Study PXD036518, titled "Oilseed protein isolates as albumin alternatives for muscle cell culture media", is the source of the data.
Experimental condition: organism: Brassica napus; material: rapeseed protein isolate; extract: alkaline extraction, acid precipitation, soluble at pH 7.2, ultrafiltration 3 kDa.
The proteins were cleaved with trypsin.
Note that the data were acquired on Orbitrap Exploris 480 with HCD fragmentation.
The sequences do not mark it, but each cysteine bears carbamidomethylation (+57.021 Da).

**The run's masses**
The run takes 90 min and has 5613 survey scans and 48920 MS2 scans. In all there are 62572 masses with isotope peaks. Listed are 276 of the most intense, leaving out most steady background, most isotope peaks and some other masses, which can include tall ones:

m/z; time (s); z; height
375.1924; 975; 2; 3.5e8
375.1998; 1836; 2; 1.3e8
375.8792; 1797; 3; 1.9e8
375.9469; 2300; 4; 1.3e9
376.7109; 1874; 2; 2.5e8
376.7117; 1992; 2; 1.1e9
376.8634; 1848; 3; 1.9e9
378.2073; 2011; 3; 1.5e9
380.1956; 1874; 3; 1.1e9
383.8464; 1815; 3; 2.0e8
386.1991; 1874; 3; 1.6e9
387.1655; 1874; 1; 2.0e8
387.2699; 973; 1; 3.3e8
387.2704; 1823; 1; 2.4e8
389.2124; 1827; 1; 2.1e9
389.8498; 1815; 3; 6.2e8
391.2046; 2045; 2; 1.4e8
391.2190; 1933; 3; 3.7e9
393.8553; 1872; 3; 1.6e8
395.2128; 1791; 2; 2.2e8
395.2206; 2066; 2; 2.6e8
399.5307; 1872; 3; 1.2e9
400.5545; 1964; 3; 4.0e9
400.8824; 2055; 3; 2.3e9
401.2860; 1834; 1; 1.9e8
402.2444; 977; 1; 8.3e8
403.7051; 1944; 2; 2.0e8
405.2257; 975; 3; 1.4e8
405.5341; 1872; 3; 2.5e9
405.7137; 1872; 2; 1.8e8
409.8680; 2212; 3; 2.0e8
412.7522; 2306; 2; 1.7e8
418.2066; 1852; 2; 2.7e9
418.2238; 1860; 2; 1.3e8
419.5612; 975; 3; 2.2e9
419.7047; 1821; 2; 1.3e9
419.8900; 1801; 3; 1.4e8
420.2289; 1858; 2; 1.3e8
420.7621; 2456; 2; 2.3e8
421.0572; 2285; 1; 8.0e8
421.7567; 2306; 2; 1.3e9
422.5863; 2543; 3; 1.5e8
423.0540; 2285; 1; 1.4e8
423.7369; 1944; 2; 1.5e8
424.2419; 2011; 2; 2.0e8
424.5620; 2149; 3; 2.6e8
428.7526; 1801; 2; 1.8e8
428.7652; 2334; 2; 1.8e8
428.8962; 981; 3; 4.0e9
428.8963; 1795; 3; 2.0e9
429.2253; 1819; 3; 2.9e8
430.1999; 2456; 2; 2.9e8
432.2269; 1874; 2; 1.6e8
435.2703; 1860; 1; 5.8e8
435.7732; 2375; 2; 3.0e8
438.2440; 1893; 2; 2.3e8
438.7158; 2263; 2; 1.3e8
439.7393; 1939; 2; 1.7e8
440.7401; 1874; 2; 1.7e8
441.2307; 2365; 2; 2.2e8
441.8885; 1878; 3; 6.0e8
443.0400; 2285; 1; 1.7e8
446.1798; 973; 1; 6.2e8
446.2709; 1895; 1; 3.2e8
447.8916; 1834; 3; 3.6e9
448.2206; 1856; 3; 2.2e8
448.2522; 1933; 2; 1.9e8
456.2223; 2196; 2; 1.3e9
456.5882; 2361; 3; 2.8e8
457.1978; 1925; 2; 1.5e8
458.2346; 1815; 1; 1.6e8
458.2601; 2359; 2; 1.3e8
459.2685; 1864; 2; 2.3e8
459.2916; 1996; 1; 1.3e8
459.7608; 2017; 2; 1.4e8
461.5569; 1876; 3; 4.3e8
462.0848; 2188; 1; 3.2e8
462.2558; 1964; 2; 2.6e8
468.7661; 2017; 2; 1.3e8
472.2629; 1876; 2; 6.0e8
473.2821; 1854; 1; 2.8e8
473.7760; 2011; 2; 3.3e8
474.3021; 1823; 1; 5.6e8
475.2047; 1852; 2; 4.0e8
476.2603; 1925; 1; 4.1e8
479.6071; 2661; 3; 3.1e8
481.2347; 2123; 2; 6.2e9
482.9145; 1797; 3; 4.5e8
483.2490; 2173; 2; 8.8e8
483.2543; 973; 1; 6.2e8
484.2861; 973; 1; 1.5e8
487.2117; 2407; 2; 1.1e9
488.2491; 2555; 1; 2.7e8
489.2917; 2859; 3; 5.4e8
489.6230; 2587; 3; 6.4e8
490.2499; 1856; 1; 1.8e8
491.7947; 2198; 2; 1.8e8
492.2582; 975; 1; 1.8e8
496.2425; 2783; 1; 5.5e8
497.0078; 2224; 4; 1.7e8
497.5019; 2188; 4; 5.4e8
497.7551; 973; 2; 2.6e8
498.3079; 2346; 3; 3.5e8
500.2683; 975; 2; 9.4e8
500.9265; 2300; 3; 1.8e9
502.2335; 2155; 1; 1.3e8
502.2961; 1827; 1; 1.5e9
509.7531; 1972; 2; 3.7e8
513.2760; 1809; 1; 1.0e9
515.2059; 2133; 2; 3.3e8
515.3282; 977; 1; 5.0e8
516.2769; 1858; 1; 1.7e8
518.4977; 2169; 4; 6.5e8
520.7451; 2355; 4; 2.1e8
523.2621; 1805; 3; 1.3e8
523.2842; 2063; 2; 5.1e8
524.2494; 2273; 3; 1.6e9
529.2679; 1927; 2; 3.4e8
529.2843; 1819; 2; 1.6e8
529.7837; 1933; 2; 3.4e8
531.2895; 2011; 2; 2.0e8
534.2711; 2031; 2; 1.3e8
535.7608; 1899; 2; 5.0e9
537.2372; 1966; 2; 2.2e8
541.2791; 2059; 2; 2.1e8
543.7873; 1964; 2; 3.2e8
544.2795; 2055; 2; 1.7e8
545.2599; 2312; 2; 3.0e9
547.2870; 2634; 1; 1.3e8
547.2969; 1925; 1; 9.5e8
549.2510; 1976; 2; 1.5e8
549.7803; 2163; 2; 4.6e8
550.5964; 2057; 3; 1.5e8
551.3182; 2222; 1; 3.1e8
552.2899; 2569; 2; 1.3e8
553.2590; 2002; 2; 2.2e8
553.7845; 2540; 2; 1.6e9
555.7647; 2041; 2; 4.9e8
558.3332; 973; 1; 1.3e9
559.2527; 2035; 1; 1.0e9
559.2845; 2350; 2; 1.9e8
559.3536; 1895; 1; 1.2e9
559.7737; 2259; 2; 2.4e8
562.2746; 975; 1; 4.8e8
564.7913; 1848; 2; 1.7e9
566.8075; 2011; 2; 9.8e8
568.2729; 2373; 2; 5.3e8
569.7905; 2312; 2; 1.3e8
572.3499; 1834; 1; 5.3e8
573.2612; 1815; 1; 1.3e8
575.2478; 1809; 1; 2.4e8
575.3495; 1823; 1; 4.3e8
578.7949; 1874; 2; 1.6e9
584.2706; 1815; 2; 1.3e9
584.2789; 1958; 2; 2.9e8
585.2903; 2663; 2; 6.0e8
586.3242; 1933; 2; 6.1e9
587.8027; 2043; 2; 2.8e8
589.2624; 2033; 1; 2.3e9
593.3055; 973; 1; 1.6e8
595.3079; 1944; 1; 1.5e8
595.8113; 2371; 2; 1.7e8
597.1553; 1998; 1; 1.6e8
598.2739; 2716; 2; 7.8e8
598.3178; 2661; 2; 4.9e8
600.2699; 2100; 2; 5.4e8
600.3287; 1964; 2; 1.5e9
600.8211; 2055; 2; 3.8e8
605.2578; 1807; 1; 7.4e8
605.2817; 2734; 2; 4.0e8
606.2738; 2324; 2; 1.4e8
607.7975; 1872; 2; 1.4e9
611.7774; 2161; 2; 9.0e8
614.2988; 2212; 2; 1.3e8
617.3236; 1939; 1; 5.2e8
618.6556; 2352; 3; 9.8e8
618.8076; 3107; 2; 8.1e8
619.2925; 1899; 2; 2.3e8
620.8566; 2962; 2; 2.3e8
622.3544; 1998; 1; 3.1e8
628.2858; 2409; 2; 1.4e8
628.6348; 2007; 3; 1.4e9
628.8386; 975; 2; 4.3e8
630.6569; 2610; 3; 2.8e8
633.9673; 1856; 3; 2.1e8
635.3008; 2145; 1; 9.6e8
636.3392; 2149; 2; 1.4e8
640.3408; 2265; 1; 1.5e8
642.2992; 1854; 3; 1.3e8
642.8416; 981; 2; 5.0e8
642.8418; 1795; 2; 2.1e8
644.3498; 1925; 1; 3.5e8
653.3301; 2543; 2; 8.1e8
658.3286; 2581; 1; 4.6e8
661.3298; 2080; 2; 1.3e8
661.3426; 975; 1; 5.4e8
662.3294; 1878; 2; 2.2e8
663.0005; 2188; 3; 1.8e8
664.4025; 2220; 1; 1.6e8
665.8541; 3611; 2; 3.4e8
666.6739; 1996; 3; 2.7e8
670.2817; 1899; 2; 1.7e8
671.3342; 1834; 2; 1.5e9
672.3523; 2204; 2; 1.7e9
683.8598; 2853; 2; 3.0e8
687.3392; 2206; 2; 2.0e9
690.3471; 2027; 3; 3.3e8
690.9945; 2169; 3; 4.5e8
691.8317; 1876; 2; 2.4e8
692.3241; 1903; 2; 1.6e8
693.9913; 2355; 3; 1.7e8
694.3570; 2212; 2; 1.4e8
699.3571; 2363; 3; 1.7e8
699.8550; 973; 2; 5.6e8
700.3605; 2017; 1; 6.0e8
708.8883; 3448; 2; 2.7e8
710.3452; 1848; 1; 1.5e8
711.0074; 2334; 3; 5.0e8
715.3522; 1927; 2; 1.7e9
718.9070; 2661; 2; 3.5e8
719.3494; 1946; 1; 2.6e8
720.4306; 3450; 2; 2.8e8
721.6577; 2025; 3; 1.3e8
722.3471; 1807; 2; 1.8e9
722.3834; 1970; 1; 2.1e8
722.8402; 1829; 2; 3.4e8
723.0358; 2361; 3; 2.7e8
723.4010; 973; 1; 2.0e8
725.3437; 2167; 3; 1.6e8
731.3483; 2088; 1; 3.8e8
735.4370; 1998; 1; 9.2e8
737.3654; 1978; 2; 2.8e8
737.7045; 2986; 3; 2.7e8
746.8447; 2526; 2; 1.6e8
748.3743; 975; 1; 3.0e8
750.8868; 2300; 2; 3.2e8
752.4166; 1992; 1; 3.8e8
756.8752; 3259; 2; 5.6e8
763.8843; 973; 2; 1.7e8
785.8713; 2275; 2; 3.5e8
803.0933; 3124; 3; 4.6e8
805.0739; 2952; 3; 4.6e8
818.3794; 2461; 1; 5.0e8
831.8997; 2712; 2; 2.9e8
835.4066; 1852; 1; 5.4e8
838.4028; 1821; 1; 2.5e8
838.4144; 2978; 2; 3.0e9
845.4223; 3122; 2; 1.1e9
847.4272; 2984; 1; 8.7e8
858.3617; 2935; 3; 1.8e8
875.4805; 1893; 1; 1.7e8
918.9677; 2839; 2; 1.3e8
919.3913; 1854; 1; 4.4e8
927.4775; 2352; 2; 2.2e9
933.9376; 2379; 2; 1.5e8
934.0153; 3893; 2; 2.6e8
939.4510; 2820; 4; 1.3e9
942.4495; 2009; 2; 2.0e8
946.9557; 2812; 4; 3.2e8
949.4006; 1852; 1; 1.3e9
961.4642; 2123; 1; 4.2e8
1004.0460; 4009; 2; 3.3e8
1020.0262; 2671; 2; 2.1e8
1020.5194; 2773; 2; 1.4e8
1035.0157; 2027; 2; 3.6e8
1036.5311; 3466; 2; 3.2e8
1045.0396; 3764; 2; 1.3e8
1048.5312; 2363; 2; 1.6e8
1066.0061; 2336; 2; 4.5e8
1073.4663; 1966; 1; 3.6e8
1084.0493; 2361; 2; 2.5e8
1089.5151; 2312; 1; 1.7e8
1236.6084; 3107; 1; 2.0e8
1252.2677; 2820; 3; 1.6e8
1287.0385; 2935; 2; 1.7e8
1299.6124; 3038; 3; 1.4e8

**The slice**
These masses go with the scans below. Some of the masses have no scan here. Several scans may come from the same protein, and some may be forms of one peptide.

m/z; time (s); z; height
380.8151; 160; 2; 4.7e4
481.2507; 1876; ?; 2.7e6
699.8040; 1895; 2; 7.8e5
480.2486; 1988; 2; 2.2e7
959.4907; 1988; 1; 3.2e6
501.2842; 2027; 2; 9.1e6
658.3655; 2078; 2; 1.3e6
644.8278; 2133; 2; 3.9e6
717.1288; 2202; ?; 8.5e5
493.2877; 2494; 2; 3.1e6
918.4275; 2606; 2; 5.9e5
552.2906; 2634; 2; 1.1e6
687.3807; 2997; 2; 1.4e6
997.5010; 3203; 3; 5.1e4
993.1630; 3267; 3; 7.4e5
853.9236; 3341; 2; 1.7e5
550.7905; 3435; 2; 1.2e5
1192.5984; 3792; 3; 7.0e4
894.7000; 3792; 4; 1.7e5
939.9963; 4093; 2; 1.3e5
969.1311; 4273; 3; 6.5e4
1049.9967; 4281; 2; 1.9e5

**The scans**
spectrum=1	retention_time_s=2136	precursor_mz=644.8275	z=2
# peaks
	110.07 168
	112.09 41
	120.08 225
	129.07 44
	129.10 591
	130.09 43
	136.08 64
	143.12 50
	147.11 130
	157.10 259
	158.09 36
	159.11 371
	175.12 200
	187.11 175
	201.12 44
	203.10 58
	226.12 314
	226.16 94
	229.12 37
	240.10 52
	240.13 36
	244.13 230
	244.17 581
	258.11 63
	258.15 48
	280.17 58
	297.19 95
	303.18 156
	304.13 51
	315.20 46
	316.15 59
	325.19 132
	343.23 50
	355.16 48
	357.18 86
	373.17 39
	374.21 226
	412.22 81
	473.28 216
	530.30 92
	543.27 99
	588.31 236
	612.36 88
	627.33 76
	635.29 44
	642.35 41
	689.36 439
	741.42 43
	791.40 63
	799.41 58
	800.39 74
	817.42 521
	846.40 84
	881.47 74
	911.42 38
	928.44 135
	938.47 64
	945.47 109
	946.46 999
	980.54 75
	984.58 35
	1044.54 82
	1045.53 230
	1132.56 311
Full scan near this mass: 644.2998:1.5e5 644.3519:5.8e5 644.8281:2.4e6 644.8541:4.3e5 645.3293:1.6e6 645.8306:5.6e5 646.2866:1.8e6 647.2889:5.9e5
Candidates, best first:
  GVSVEQTDVAGAR (confidence 99%)
Fragment annotation: 112.09 -> immonium R-NH3 | 129.07 -> int. AG | 129.10 -> a2 | 157.10 -> b2 | 158.09 -> y1-NH3 | 159.11 -> int. VS-CO | 175.12 -> y1 | 187.11 -> int. VS | 201.12 -> int. VE-CO | 226.12 -> b3-H2O | 229.12 -> int. VE | 240.10 -> int. EQ-H2O | 244.13 -> b3 | 258.11 -> int. EQ | 303.18 -> y3 | 316.15 -> int. SVE | 325.19 -> b4-H2O | 357.18 -> int. VEQ | 374.21 -> y4 | 473.28 -> y5 | 588.31 -> y6 | 689.36 -> y7 | 799.41 -> y8-H2O | 800.39 -> y8-NH3 | 817.42 -> y8 | 928.44 -> y9-H2O | 946.46 -> y9 | 1045.53 -> y10 | 1132.56 -> y11

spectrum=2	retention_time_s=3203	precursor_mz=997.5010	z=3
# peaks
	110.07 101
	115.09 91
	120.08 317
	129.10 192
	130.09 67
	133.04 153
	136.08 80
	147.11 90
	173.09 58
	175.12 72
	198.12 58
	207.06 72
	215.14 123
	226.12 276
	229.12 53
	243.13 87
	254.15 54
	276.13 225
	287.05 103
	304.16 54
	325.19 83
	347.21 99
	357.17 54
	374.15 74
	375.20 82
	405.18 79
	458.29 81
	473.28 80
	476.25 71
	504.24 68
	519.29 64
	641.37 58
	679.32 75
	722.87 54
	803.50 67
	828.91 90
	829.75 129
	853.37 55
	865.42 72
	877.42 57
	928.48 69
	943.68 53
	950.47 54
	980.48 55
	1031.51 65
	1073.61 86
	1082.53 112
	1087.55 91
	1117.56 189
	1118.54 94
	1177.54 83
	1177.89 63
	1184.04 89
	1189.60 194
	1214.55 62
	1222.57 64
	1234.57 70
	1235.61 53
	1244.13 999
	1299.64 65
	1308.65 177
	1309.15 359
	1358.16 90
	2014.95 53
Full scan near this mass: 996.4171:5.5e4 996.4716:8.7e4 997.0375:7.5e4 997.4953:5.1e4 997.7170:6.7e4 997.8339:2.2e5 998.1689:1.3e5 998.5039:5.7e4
Candidates, best first: none found

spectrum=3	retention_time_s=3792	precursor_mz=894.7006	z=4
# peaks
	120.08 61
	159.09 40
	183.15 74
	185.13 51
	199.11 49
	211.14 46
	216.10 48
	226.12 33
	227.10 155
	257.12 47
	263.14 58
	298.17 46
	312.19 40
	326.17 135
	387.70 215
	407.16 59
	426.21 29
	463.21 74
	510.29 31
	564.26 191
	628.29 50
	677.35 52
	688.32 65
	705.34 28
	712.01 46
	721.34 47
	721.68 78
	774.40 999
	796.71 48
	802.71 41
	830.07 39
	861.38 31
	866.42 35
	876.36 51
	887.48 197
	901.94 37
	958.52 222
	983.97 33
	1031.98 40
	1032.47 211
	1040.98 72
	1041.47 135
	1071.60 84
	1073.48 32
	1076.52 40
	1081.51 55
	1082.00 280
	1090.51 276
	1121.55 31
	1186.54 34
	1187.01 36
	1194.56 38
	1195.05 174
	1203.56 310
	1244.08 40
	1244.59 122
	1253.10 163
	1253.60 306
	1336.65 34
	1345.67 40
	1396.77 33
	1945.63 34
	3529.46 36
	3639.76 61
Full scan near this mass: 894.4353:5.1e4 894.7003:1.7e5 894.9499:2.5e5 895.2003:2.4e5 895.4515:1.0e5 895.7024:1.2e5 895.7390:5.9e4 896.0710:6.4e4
Candidates, best first:
  QSLLESLTEHVNANHEYDVPEVIALPITGGSDK (confidence 90%)
Fragment annotation: 183.15 -> int. LP-CO | 185.13 -> int. IA | 199.11 -> int. PE-CO | 211.14 -> int. LP | 216.10 -> b2 | 227.10 -> int. PE | 312.19 -> int. PIT | 326.17 -> int. VPE | 387.70 -> y8++ | 463.21 -> y5 | 510.29 -> int. PEVIA | 564.26 -> y6 | 677.35 -> y7 | 774.40 -> y8 | 802.71 -> b21+++ | 887.48 -> y9 | 901.94 -> b16++ | 958.52 -> y10 | 1031.98 -> b18-H2O++ | 1032.47 -> b18-NH3++ | 1040.98 -> b18++ | 1071.60 -> y11 | 1081.51 -> b19-H2O++ | 1082.00 -> b19-NH3++ | 1090.51 -> b19++ | 1121.55 -> b10-NH3 | 1194.56 -> b21-H2O++ | 1195.05 -> b21-NH3++ | 1203.56 -> b21++ | 1244.08 -> b22-H2O++ | 1244.59 -> b22-NH3++ | 1253.10 -> b22++ | 1253.60 -> b22++ 13C | 1336.65 -> b24-NH3++ | 1396.77 -> y14

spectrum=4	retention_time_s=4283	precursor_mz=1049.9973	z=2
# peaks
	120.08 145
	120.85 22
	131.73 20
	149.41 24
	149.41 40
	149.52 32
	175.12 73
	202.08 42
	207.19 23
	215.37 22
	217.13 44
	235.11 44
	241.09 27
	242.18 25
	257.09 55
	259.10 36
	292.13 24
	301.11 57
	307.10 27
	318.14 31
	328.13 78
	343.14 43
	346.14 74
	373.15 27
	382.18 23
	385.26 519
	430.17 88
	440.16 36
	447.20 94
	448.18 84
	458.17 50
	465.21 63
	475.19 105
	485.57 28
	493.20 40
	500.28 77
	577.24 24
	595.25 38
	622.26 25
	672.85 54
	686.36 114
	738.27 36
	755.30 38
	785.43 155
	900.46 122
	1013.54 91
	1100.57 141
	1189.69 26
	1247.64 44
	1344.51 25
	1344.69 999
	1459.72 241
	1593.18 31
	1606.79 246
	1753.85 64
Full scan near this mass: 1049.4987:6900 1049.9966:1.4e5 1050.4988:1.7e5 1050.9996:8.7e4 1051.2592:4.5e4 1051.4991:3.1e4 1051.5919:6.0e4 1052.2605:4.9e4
Candidates, best first:
  GSNSFFDPFSLDVWDPLR (confidence 99%)
Fragment annotation: 120.08 -> immonium F | 175.12 -> y1 | 202.08 -> int. SN | 235.11 -> int. SF | 241.09 -> b3-H2O | 259.10 -> b3 | 318.14 -> a4 | 328.13 -> b4-H2O | 346.14 -> b4 | 382.18 -> int. SFF | 385.26 -> y3 | 465.21 -> a5 | 475.19 -> b5-H2O | 493.20 -> b5 | 500.28 -> y4 | 622.26 -> b6-H2O | 672.85 -> y11++ | 686.36 -> y5 | 738.27 -> b7-NH3 | 755.30 -> b7 | 785.43 -> y6 | 900.46 -> y7 | 1013.54 -> y8 | 1100.57 -> y9 | 1247.64 -> y10 | 1344.69 -> y11 | 1459.72 -> y12 | 1606.79 -> y13 | 1753.85 -> y14

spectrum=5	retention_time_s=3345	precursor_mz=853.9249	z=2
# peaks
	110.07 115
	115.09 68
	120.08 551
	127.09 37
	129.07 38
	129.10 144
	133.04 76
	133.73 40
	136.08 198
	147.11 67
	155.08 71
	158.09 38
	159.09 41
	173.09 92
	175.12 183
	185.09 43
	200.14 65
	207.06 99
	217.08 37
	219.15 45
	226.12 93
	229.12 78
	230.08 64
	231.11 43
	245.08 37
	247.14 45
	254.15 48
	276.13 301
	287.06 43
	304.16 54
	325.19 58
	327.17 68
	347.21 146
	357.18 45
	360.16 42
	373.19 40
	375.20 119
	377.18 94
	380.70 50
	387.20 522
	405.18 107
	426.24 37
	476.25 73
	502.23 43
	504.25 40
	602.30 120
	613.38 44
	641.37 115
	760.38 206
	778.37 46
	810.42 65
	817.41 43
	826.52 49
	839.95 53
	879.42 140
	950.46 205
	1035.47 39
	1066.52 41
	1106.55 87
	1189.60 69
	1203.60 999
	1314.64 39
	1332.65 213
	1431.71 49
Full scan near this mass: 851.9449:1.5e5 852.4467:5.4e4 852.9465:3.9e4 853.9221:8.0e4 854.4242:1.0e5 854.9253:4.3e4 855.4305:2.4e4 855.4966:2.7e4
Candidates, best first:
  AGFVEPGVATYLDPDR (confidence 99%)
Fragment annotation: 120.08 -> immonium F | 127.09 -> int. PG-CO | 129.07 -> b2 | 136.08 -> immonium Y | 155.08 -> int. PG | 158.09 -> y1-NH3 | 173.09 -> int. AT | 175.12 -> y1 | 219.15 -> int. FV-CO | 229.12 -> int. VE | 247.14 -> int. FV | 254.15 -> int. PGV | 276.13 -> b3 | 304.16 -> int. GFV | 325.19 -> int. PGVA | 347.21 -> a4 | 375.20 -> b4 | 387.20 -> y3 | 426.24 -> int. PGVAT | 476.25 -> a5 | 502.23 -> y4 | 504.25 -> b5 | 602.30 -> y11++ | 778.37 -> y6 | 810.42 -> b9-H2O | 879.42 -> y7 | 950.46 -> y8 | 1106.55 -> y10 | 1203.60 -> y11 | 1332.65 -> y12 | 1431.71 -> y13

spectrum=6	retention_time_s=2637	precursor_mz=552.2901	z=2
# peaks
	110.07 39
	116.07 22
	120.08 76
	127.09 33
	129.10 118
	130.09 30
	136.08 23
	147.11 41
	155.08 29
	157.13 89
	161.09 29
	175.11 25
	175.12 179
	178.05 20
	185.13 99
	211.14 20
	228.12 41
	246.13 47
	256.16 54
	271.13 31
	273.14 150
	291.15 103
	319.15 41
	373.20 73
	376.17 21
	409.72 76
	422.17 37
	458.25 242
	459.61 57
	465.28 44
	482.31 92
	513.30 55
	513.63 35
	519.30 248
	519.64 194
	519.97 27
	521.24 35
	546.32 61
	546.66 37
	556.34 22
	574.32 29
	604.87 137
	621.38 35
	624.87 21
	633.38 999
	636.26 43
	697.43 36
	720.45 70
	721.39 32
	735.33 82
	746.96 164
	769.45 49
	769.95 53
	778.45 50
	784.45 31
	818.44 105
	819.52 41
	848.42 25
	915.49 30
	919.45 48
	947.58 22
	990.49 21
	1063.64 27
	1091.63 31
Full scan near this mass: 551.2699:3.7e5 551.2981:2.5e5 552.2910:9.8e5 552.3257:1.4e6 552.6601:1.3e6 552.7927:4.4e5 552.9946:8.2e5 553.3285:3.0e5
Candidates, best first:
  LAAIVDVCDK (confidence 90%)
Fragment annotation: 129.10 -> y1-H2O | 130.09 -> y1-NH3 | 147.11 -> y1 | 157.13 -> a2 | 185.13 -> b2 | 256.16 -> b3 | 422.17 -> y3 | 521.24 -> y4 | 636.26 -> y5 | 735.33 -> y6 | 848.42 -> y7 | 919.45 -> y8 | 990.49 -> y9

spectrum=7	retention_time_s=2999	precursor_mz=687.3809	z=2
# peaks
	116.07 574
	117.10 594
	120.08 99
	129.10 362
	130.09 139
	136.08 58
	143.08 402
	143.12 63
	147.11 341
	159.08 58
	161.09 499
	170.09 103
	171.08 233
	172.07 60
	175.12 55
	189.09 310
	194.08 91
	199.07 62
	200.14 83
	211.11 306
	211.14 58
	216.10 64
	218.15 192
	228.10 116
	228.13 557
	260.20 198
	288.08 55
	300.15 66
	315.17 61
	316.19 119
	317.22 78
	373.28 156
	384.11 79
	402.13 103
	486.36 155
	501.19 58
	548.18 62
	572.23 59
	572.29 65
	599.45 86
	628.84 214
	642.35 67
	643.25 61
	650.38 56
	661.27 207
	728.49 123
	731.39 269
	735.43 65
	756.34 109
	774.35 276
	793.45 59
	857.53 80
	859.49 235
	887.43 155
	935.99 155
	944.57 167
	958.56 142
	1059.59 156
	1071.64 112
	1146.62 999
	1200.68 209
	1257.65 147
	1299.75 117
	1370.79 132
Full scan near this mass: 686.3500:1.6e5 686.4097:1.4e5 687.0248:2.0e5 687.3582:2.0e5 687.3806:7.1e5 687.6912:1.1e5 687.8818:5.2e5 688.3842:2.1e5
Candidates, best first:
  VQSDSEELLIIK (confidence 99%)
Fragment annotation: 129.10 -> y1-H2O | 130.09 -> y1-NH3 | 147.11 -> y1 | 200.14 -> a2 | 211.11 -> b2-NH3 | 228.13 -> b2 | 260.20 -> y2 | 315.17 -> b3 | 373.28 -> y3 | 486.36 -> y4 | 599.45 -> y5 | 628.84 -> y11-H2O++ | 728.49 -> y6 | 857.53 -> y7 | 944.57 -> y8 | 1059.59 -> y9 | 1146.62 -> y10 | 1257.65 -> y11-NH3

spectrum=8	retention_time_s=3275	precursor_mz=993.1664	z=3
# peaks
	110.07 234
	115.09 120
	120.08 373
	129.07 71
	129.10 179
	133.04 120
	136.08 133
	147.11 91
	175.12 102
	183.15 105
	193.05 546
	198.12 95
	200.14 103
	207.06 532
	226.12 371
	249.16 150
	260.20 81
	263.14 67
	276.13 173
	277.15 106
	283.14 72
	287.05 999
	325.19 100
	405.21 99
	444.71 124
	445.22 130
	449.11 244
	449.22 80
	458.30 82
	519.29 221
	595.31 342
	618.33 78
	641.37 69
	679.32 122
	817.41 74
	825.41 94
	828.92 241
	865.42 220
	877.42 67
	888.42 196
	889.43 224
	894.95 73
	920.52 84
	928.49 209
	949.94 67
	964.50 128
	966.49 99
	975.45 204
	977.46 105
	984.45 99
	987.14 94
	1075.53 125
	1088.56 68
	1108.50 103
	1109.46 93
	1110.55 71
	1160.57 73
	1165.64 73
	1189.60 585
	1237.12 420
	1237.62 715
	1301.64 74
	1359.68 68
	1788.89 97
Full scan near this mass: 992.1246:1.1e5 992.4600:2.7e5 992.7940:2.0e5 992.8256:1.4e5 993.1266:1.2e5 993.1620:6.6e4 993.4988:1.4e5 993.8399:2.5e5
Candidates, best first:
  AGFVEPGVATYLDPDRGVSVEQTDVAGAR as its M+1 isotope (confidence 90%)
Fragment annotation: 120.08 -> immonium F | 129.07 -> b2 | 136.08 -> immonium Y | 175.12 -> y1 | 276.13 -> b3 | 817.41 -> y8 | 828.92 -> y16++ | 877.42 -> y17-H2O++ | 987.14 -> parent-NH3+++ | 1110.55 -> y21++ | 1237.12 -> y24++ | 1237.62 -> y24++ 13C | 1301.64 -> y25++

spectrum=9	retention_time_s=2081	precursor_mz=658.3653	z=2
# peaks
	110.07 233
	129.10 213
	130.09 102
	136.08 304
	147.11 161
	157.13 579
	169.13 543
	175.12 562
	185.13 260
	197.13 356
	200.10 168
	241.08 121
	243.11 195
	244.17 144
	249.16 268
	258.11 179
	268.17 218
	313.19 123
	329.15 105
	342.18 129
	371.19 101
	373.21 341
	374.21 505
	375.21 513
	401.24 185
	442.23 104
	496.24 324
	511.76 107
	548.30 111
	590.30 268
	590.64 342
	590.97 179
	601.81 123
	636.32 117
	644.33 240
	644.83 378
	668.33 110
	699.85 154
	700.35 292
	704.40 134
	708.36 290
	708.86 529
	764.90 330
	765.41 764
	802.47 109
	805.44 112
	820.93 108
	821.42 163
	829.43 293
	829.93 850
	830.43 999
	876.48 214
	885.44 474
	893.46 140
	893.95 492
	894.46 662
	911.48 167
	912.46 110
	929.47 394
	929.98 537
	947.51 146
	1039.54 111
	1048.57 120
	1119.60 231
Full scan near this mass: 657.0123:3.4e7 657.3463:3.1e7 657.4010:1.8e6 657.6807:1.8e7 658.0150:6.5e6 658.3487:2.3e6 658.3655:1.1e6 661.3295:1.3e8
Candidates, best first:
  PVATAATGVSVQSK (confidence 90%)
Fragment annotation: 129.10 -> y1-H2O | 130.09 -> y1-NH3 | 147.11 -> y1 | 169.13 -> a2 | 197.13 -> b2 | 268.17 -> b3 | 548.30 -> y5 | 704.40 -> y7 | 805.44 -> y8 | 876.48 -> y9 | 947.51 -> y10 | 1048.57 -> y11 | 1119.60 -> y12

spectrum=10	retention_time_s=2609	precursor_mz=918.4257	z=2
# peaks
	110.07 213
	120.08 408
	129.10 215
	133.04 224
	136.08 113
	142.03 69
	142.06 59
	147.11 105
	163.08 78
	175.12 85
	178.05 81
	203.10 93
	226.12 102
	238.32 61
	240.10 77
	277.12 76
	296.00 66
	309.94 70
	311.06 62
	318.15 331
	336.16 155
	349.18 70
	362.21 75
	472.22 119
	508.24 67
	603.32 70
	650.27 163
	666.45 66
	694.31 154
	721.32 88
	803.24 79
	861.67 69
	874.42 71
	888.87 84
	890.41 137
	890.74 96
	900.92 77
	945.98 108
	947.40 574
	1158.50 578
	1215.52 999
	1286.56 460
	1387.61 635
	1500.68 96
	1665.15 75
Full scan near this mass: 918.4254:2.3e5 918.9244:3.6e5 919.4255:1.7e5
Candidates, best first:
  TSFITAGPNPEAGEDSSR (confidence 99%)
Fragment annotation: 120.08 -> immonium F | 175.12 -> y1 | 226.12 -> int. AGP | 318.15 -> b3-H2O | 336.16 -> b3 | 349.18 -> y3 | 362.21 -> int. FIT | 603.32 -> b6-H2O | 650.27 -> y6 | 694.31 -> y14++ | 721.32 -> y7 | 947.40 -> y9 | 1158.50 -> y11 | 1215.52 -> y12 | 1286.56 -> y13 | 1387.61 -> y14 | 1500.68 -> y15

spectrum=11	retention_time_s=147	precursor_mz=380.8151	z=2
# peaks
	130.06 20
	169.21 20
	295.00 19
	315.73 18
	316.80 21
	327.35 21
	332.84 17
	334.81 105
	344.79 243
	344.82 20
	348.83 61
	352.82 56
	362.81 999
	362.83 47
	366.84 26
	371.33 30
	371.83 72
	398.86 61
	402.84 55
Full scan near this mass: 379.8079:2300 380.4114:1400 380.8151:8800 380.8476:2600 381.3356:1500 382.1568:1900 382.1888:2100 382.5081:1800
Candidates, best first: none found

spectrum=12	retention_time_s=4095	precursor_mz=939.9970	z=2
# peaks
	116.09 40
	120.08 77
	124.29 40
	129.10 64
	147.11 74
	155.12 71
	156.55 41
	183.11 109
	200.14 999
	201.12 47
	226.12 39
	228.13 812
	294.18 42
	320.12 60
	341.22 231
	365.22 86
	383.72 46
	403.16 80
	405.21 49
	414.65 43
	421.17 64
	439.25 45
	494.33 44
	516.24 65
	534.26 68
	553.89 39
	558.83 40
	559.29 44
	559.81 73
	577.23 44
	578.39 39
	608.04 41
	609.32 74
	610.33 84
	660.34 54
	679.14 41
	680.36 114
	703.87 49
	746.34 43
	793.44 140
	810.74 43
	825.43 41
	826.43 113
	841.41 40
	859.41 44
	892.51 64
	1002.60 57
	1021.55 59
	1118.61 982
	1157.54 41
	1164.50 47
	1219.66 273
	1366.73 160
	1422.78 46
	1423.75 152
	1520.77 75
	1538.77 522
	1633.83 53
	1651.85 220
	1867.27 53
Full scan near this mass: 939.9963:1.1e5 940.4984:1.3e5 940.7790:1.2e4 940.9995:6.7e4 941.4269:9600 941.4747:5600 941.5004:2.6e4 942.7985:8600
Candidates, best first: unidentified

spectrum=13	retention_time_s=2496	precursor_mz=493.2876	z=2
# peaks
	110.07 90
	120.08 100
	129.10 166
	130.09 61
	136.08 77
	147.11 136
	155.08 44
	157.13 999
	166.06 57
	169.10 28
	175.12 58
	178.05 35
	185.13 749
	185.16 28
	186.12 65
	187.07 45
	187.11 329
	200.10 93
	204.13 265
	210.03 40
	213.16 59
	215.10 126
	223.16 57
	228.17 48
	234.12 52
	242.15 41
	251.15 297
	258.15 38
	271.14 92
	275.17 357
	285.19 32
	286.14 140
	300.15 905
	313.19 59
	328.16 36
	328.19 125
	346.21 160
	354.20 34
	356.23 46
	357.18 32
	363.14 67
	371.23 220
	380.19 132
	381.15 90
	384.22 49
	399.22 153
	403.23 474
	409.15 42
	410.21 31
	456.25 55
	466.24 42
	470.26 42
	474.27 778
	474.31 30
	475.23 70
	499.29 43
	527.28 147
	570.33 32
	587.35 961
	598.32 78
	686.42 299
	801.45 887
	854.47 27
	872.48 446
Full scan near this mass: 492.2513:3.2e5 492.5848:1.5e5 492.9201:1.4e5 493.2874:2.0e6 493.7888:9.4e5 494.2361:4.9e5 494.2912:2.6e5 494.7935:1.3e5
Candidates, best first:
  LADVLAGAAGK (confidence 99%)
Fragment annotation: 129.10 -> y1-H2O | 130.09 -> y1-NH3 | 147.11 -> y1 | 157.13 -> a2 | 185.13 -> b2 | 185.16 -> int. VL-CO | 186.12 -> y2-H2O | 187.07 -> int. AD | 187.11 -> y2-NH3 | 200.10 -> int. AGA | 204.13 -> y2 | 213.16 -> int. VL | 215.10 -> int. DV | 242.15 -> int. LAG | 258.15 -> y3-NH3 | 271.14 -> int. AGAA | 275.17 -> y3 | 286.14 -> int. ADV | 300.15 -> b3 | 313.19 -> int. LAGA | 328.19 -> int. DVL | 346.21 -> y4 | 371.23 -> a4 | 399.22 -> b4 | 403.23 -> y5 | 474.27 -> y6 | 570.33 -> y7-NH3 | 587.35 -> y7 | 686.42 -> y8 | 801.45 -> y9 | 854.47 -> y10-H2O | 872.48 -> y10

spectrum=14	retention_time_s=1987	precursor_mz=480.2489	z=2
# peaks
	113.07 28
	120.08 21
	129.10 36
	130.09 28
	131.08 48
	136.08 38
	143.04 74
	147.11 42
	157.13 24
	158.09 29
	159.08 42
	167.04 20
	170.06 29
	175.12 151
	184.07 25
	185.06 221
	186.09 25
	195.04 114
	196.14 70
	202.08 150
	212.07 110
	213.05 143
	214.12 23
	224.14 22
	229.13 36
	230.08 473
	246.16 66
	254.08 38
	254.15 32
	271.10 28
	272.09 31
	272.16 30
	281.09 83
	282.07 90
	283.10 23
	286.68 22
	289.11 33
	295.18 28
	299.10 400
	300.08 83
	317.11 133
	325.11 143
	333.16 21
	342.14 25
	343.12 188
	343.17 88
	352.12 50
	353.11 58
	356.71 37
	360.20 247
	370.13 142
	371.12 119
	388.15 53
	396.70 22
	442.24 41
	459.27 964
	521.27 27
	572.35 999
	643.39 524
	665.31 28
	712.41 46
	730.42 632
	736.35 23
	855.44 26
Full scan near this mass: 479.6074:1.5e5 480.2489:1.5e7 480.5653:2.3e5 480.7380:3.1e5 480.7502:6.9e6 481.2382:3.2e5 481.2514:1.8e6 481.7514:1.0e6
Candidates, best first:
  DNSAIVNAR (confidence 99%)
Fragment annotation: 131.08 -> int. SA-CO | 158.09 -> y1-NH3 | 159.08 -> int. SA | 175.12 -> y1 | 186.09 -> int. NA | 202.08 -> a2 | 212.07 -> b2-H2O | 213.05 -> b2-NH3 | 214.12 -> int. VN | 229.13 -> y2-NH3 | 230.08 -> b2 | 246.16 -> y2 | 254.15 -> int. SAI-H2O | 272.16 -> int. SAI | 286.68 -> y5++ | 289.11 -> a3 | 299.10 -> b3-H2O | 300.08 -> b3-NH3 | 317.11 -> b3 | 343.17 -> y3-NH3 | 356.71 -> y7-H2O++ | 360.20 -> y3 | 370.13 -> b4-H2O | 371.12 -> b4-NH3 | 388.15 -> b4 | 442.24 -> y4-NH3 | 459.27 -> y4 | 572.35 -> y5 | 643.39 -> y6 | 712.41 -> y7-H2O | 730.42 -> y7

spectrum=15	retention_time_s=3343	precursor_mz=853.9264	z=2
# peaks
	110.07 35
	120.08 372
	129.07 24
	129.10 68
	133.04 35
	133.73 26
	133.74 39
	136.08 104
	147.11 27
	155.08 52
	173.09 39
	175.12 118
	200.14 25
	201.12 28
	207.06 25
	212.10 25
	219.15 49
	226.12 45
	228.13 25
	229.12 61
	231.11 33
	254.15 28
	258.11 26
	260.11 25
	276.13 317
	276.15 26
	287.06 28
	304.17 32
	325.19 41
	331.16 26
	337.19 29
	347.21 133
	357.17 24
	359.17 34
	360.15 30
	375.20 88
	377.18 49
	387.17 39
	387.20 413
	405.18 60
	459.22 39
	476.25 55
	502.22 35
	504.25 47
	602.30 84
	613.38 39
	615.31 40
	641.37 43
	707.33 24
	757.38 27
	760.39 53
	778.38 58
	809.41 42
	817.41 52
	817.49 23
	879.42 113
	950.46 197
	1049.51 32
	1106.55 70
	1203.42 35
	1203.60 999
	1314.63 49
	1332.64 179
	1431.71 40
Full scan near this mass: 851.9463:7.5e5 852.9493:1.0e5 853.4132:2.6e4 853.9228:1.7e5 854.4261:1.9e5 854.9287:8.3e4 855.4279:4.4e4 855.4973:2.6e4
Same precursor as scan 5 and at about the same time. Shared peaks include that scan's y6, y7, y8, y10, y11, y11++, y12 and y13.
Candidates, best first:
  AGFVEPGVATYLDPDR (confidence 99%)
Fragment annotation: 120.08 -> immonium F | 129.07 -> b2 | 136.08 -> immonium Y | 155.08 -> int. PG | 173.09 -> int. AT | 175.12 -> y1 | 201.12 -> int. VE-CO | 228.13 -> int. GVA | 229.12 -> int. VE | 254.15 -> int. PGV | 276.13 -> b3 | 304.17 -> int. GFV | 325.19 -> int. PGVA | 347.21 -> a4 | 375.20 -> b4 | 387.20 -> y3 | 476.25 -> a5 | 502.22 -> y4 | 504.25 -> b5 | 602.30 -> y11++ | 615.31 -> y5 | 757.38 -> b8 | 778.38 -> y6 | 879.42 -> y7 | 950.46 -> y8 | 1106.55 -> y10 | 1203.60 -> y11 | 1314.63 -> y12-H2O | 1332.64 -> y12 | 1431.71 -> y13

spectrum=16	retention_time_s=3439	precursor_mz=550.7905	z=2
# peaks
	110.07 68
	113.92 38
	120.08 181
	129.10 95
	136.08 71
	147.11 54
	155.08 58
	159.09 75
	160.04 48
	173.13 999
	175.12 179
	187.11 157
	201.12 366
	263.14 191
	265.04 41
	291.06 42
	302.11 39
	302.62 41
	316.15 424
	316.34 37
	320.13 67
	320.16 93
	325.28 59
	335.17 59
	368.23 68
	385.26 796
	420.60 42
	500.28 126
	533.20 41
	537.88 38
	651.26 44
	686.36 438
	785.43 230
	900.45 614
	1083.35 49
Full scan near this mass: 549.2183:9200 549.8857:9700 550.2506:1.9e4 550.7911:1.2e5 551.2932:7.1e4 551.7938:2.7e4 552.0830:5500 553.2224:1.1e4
Compared with scan 4, this peptide measures about 998.41 Da lighter. Recurring here: that scan's y1, y3, y4, y5, y6 and y7.
Candidates, best first:
  SLDVWDPLR (confidence 99%)
Fragment annotation: 159.09 -> immonium W | 173.13 -> a2 | 175.12 -> y1 | 201.12 -> b2 | 302.11 -> int. WD | 316.15 -> b3 | 335.17 -> y5-NH3++ | 368.23 -> y3-NH3 | 385.26 -> y3 | 500.28 -> y4 | 686.36 -> y5 | 785.43 -> y6 | 900.45 -> y7

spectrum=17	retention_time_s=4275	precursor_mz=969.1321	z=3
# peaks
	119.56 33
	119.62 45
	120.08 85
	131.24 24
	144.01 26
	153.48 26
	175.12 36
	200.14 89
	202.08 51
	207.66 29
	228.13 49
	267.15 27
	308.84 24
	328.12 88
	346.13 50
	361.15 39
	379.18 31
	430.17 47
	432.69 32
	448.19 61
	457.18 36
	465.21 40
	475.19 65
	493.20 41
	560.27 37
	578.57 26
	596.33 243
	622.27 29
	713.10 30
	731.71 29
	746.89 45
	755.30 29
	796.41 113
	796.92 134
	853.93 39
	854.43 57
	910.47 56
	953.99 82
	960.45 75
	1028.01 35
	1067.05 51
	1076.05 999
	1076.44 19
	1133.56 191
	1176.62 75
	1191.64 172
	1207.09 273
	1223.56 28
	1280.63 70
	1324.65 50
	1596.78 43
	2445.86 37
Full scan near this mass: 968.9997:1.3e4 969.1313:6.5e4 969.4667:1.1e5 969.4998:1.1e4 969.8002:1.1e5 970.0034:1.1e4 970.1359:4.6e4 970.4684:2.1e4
Compared with scan 4, the neutral mass is about 806.39 Da heavier. Shared peaks include scan 4's b4, b5, b7 and y1. Moved by the same mass, divided by the ion's charge: scan 4's y3 to 1191.64 (y10 here), y11++ to 1076.05 (y18++ here).
Candidates, best first:
  GSNSFFDPFSLDVWDPLREFSSLSR (confidence 90%)
Fragment annotation: 120.08 -> immonium F | 175.12 -> y1 | 202.08 -> int. SN | 328.12 -> b4-H2O | 346.13 -> b4 | 465.21 -> a5 | 475.19 -> b5-H2O | 493.20 -> b5 | 560.27 -> int. PFSLD | 596.33 -> y10++ | 746.89 -> y12++ | 755.30 -> b7 | 796.41 -> y13++ | 796.92 -> y13++ 13C | 853.93 -> y14++ | 854.43 -> y14++ 13C | 910.47 -> y15++ | 953.99 -> y16++ | 1067.05 -> y18-H2O++ | 1076.05 -> y18++ | 1133.56 -> y19++ | 1191.64 -> y10 | 1207.09 -> y20++ | 1280.63 -> y21++

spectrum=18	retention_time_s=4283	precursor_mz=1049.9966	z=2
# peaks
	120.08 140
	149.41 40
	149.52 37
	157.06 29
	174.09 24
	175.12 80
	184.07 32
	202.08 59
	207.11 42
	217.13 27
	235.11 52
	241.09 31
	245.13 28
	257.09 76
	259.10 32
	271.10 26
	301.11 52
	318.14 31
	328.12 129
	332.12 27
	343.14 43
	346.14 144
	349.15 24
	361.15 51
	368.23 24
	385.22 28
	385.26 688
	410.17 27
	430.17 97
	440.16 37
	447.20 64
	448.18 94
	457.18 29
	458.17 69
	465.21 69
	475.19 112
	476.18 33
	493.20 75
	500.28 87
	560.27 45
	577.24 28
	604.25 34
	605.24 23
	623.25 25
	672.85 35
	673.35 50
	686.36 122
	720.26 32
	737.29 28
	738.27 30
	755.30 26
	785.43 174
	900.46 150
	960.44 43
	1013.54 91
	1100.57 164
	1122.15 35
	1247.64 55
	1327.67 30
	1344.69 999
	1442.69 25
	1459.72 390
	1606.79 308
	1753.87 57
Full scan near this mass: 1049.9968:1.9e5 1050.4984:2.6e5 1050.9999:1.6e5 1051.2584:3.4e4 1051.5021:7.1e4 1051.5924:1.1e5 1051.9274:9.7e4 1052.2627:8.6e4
Same precursor as scan 4 and at about the same time. Shared peaks include that scan's y8, y9, y10, y11, y11++, y12, y13 and y14.
Candidates, best first:
  GSNSFFDPFSLDVWDPLR (confidence 99%)
Fragment annotation: 120.08 -> immonium F | 174.09 -> int. SN-CO | 175.12 -> y1 | 184.07 -> int. SN-H2O | 202.08 -> int. SN | 207.11 -> int. SF-CO | 217.13 -> int. PF-CO | 235.11 -> int. SF | 241.09 -> b3-H2O | 245.13 -> int. PF | 259.10 -> b3 | 318.14 -> a4 | 328.12 -> b4-H2O | 346.14 -> b4 | 349.15 -> int. NSF | 368.23 -> y3-NH3 | 385.26 -> y3 | 410.17 -> int. FFD | 465.21 -> a5 | 475.19 -> b5-H2O | 476.18 -> b5-NH3 | 493.20 -> b5 | 500.28 -> y4 | 560.27 -> int. PFSLD | 623.25 -> b6-NH3 | 672.85 -> y11++ | 673.35 -> y11++ 13C | 686.36 -> y5 | 737.29 -> b7-H2O | 738.27 -> b7-NH3 | 755.30 -> b7 | 785.43 -> y6 | 900.46 -> y7 | 1013.54 -> y8 | 1100.57 -> y9 | 1247.64 -> y10 | 1327.67 -> y11-NH3 | 1344.69 -> y11 | 1442.69 -> y12-NH3 | 1459.72 -> y12 | 1606.79 -> y13 | 1753.87 -> y14

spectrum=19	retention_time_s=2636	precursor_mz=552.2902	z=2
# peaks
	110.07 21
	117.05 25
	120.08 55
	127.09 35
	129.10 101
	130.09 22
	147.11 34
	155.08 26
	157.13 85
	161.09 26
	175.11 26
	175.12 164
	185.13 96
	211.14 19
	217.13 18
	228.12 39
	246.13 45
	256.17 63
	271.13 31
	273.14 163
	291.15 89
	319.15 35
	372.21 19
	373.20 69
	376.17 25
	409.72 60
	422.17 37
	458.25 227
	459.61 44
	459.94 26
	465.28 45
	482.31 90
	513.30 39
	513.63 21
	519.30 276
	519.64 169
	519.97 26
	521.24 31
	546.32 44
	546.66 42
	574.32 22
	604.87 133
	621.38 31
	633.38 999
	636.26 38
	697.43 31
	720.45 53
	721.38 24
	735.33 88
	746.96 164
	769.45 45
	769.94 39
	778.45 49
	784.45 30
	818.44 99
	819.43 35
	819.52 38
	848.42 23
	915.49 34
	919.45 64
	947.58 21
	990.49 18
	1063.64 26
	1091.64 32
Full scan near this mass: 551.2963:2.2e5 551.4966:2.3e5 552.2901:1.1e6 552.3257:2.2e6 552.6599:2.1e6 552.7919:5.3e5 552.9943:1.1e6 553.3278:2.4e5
Same precursor as scan 6 and at about the same time. Shared peaks include scan 6's y1, y3, y4, y5, y6, y7, y8 and y9.
Candidates, best first:
  LAAIVDVCDK (confidence 90%)
Fragment annotation: 129.10 -> y1-H2O | 130.09 -> y1-NH3 | 147.11 -> y1 | 157.13 -> a2 | 185.13 -> b2 | 256.17 -> b3 | 422.17 -> y3 | 521.24 -> y4 | 636.26 -> y5 | 735.33 -> y6 | 848.42 -> y7 | 919.45 -> y8 | 990.49 -> y9

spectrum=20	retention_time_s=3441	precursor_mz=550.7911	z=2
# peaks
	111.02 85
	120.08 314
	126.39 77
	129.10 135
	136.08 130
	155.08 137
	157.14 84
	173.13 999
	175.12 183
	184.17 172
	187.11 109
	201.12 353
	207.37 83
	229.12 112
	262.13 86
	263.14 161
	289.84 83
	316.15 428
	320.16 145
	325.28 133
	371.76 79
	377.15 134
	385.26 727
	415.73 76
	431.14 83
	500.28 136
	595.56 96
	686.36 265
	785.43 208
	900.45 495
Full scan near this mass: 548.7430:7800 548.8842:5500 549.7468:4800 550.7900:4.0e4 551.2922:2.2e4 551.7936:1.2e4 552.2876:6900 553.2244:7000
The same precursor as scan 16 and at about the same time. Shared peaks include scan 16's b2, b3, y1, y3, y4, y5, y6 and y7.
Candidates, best first:
  SLDVWDPLR (confidence 99%)
Fragment annotation: 173.13 -> a2 | 175.12 -> y1 | 201.12 -> b2 | 229.12 -> int. LD | 316.15 -> b3 | 385.26 -> y3 | 500.28 -> y4 | 686.36 -> y5 | 785.43 -> y6 | 900.45 -> y7

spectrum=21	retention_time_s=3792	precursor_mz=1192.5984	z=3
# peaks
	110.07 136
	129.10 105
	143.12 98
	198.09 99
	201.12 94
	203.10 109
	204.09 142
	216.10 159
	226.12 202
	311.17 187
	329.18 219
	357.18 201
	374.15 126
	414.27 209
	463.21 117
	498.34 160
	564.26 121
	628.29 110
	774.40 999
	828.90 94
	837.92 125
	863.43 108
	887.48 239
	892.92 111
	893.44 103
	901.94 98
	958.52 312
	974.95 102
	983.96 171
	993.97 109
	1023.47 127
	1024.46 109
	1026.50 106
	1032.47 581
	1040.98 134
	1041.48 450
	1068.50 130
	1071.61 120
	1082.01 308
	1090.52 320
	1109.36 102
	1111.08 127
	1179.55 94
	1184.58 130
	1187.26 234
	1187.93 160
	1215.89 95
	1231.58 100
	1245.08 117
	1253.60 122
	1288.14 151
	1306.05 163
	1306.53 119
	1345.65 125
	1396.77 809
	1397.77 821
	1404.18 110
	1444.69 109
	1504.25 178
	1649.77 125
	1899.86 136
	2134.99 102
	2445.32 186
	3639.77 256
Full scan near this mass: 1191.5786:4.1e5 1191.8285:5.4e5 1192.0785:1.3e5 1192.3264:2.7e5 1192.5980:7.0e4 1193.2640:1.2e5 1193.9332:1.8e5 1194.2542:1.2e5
Same neutral mass as scan 3, at another charge and at about the same time. The peaks in common include scan 3's b19++, y5, y6, y8, y9, y10, y11 and y14.
Candidates, best first:
  QSLLESLTEHVNANHEYDVPEVIALPITGGSDK (confidence 90%)
Fragment annotation: 110.07 -> immonium H | 129.10 -> y1-H2O | 198.09 -> b2-H2O | 201.12 -> int. SL | 216.10 -> b2 | 311.17 -> b3-H2O | 329.18 -> b3 | 463.21 -> y5 | 564.26 -> y6 | 774.40 -> y8 | 828.90 -> b15-NH3++ | 887.48 -> y9 | 892.92 -> b16-H2O++ | 901.94 -> b16++ | 958.52 -> y10 | 974.95 -> b17-NH3++ | 1032.47 -> b18-NH3++ | 1040.98 -> b18++ | 1071.61 -> y11 | 1082.01 -> b19-NH3++ | 1090.52 -> b19++ | 1288.14 -> y24++ | 1396.77 -> y14 | 1397.77 -> y14 13C

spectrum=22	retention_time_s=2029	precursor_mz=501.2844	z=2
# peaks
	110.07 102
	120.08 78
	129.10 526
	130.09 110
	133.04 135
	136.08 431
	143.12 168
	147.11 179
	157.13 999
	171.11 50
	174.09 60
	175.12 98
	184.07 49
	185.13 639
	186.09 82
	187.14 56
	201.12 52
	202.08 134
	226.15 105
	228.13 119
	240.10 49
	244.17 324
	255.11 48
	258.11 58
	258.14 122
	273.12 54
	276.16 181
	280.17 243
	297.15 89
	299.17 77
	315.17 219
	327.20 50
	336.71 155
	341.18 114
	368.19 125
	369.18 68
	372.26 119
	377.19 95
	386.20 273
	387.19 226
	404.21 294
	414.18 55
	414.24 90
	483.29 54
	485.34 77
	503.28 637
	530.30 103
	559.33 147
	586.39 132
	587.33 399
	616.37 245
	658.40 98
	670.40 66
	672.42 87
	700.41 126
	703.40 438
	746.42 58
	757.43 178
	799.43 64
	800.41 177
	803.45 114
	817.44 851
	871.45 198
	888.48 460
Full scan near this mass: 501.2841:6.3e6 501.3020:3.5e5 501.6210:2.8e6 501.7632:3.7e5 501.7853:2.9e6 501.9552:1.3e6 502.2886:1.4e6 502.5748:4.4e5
Candidates, best first:
  LANSIVQEK (confidence 99%)
Fragment annotation: 129.10 -> y1-H2O | 130.09 -> y1-NH3 | 147.11 -> y1 | 157.13 -> a2 | 174.09 -> int. NS-CO | 184.07 -> int. NS-H2O | 185.13 -> b2 | 186.09 -> int. AN | 201.12 -> int. SI | 202.08 -> int. NS | 228.13 -> int. VQ | 240.10 -> int. QE-H2O | 255.11 -> int. ANS-H2O | 258.11 -> int. QE | 258.14 -> y2-H2O | 273.12 -> int. ANS | 276.16 -> y2 | 297.15 -> int. NSI-H2O | 299.17 -> b3 | 315.17 -> int. NSI | 368.19 -> b4-H2O | 369.18 -> b4-NH3 | 386.20 -> b4 | 387.19 -> y3-NH3 | 404.21 -> y3 | 414.24 -> int. NSIV | 503.28 -> y4 | 616.37 -> y5 | 703.40 -> y6 | 799.43 -> y7-H2O | 800.41 -> y7-NH3 | 817.44 -> y7 | 871.45 -> y8-NH3 | 888.48 -> y8

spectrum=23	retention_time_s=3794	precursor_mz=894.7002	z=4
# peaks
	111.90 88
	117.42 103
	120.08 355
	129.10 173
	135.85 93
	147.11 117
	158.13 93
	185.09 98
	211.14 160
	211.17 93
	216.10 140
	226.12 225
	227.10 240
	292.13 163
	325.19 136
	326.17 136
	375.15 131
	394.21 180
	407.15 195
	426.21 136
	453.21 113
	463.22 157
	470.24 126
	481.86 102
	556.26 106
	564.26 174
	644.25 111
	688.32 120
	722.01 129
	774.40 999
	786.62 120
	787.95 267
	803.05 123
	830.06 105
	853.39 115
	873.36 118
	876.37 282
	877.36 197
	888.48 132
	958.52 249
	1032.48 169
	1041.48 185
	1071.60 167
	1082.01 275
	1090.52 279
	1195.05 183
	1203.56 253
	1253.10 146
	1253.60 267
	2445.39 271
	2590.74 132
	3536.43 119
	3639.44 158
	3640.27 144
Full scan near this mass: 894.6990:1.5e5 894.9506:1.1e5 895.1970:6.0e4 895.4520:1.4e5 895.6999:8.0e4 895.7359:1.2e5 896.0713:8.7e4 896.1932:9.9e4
Same precursor as scan 3 and at about the same time. Shared peaks include scan 3's b19++, b21++, b22++, y5, y6, y8, y10 and y11.
Candidates, best first:
  QSLLESLTEHVNANHEYDVPEVIALPITGGSDK (confidence 90%)
Fragment annotation: 129.10 -> y1-H2O | 147.11 -> y1 | 216.10 -> b2 | 326.17 -> int. VPE | 463.22 -> y5 | 564.26 -> y6 | 774.40 -> y8 | 958.52 -> y10 | 1032.48 -> b18-NH3++ | 1071.60 -> y11 | 1082.01 -> b19-NH3++ | 1090.52 -> b19++ | 1195.05 -> b21-NH3++ | 1203.56 -> b21++ | 1253.10 -> b22++ | 1253.60 -> b22++ 13C

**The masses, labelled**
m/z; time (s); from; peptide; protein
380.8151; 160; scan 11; unlabelled; -
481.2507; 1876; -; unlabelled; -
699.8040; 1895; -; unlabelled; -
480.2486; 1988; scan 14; DNSAIVNAR; SHSP domain-containing protein (A0ABQ8A1T3)
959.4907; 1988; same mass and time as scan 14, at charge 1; DNSAIVNAR; SHSP domain-containing protein (A0ABQ8A1T3)
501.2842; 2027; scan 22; LANSIVQEK; hypothetical protein (A0A078GTG6)
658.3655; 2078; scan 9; PVATAATGVSVQSK; hypothetical protein (A0A078GCV2)
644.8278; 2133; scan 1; GVSVEQTDVAGAR; hypothetical protein (A0A078GCV2)
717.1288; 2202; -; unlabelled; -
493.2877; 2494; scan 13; LADVLAGAAGK; hypothetical protein (A0A078GCV2)
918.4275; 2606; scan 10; TSFITAGPNPEAGEDSSR; hypothetical protein (A0A078J257)
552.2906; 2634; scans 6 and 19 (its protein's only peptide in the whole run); LAAIVDVCDK; Uncharacterized protein (A0ABQ8BRI7) (rests on one peptide)
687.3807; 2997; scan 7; VQSDSEELLIIK; hypothetical protein (A0A078GTG6)
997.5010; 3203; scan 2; unlabelled; -
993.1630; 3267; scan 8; AGFVEPGVATYLDPDRGVSVEQTDVAGAR as its M+1 isotope; hypothetical protein (A0A078GCV2)
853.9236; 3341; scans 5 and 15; AGFVEPGVATYLDPDR; hypothetical protein (A0A078GCV2)
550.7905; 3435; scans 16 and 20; SLDVWDPLR; SHSP domain-containing protein (A0ABQ8A1T3)
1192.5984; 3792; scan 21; QSLLESLTEHVNANHEYDVPEVIALPITGGSDK; hypothetical protein (A0A078GTG6)
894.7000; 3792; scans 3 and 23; QSLLESLTEHVNANHEYDVPEVIALPITGGSDK; hypothetical protein (A0A078GTG6)
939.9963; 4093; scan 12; unlabelled; -
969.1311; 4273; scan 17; GSNSFFDPFSLDVWDPLREFSSLSR; SHSP domain-containing protein (A0ABQ8A1T3)
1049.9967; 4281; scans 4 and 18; GSNSFFDPFSLDVWDPLR; SHSP domain-containing protein (A0ABQ8A1T3)

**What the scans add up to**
- Scans 1, 5, 8, 9, 13 and 15: 5 peptides of hypothetical protein (BnaC03g42830D, A0A078GCV2). These scans cover residues 69-97, 116-129 and 197-207 of its 256 residues.
- Scans 3, 7, 21, 22 and 23: 3 peptides of hypothetical protein (BnaCnng05330D, A0A078GTG6). These scans cover residues 98-106, 127-138 and 141-173 of its 184 residues.
- Scans 4, 14, 16, 17, 18 and 20: 4 peptides of SHSP domain-containing protein (HID58_062524, A0ABQ8A1T3). These scans cover residues 146-179 of its 285 residues.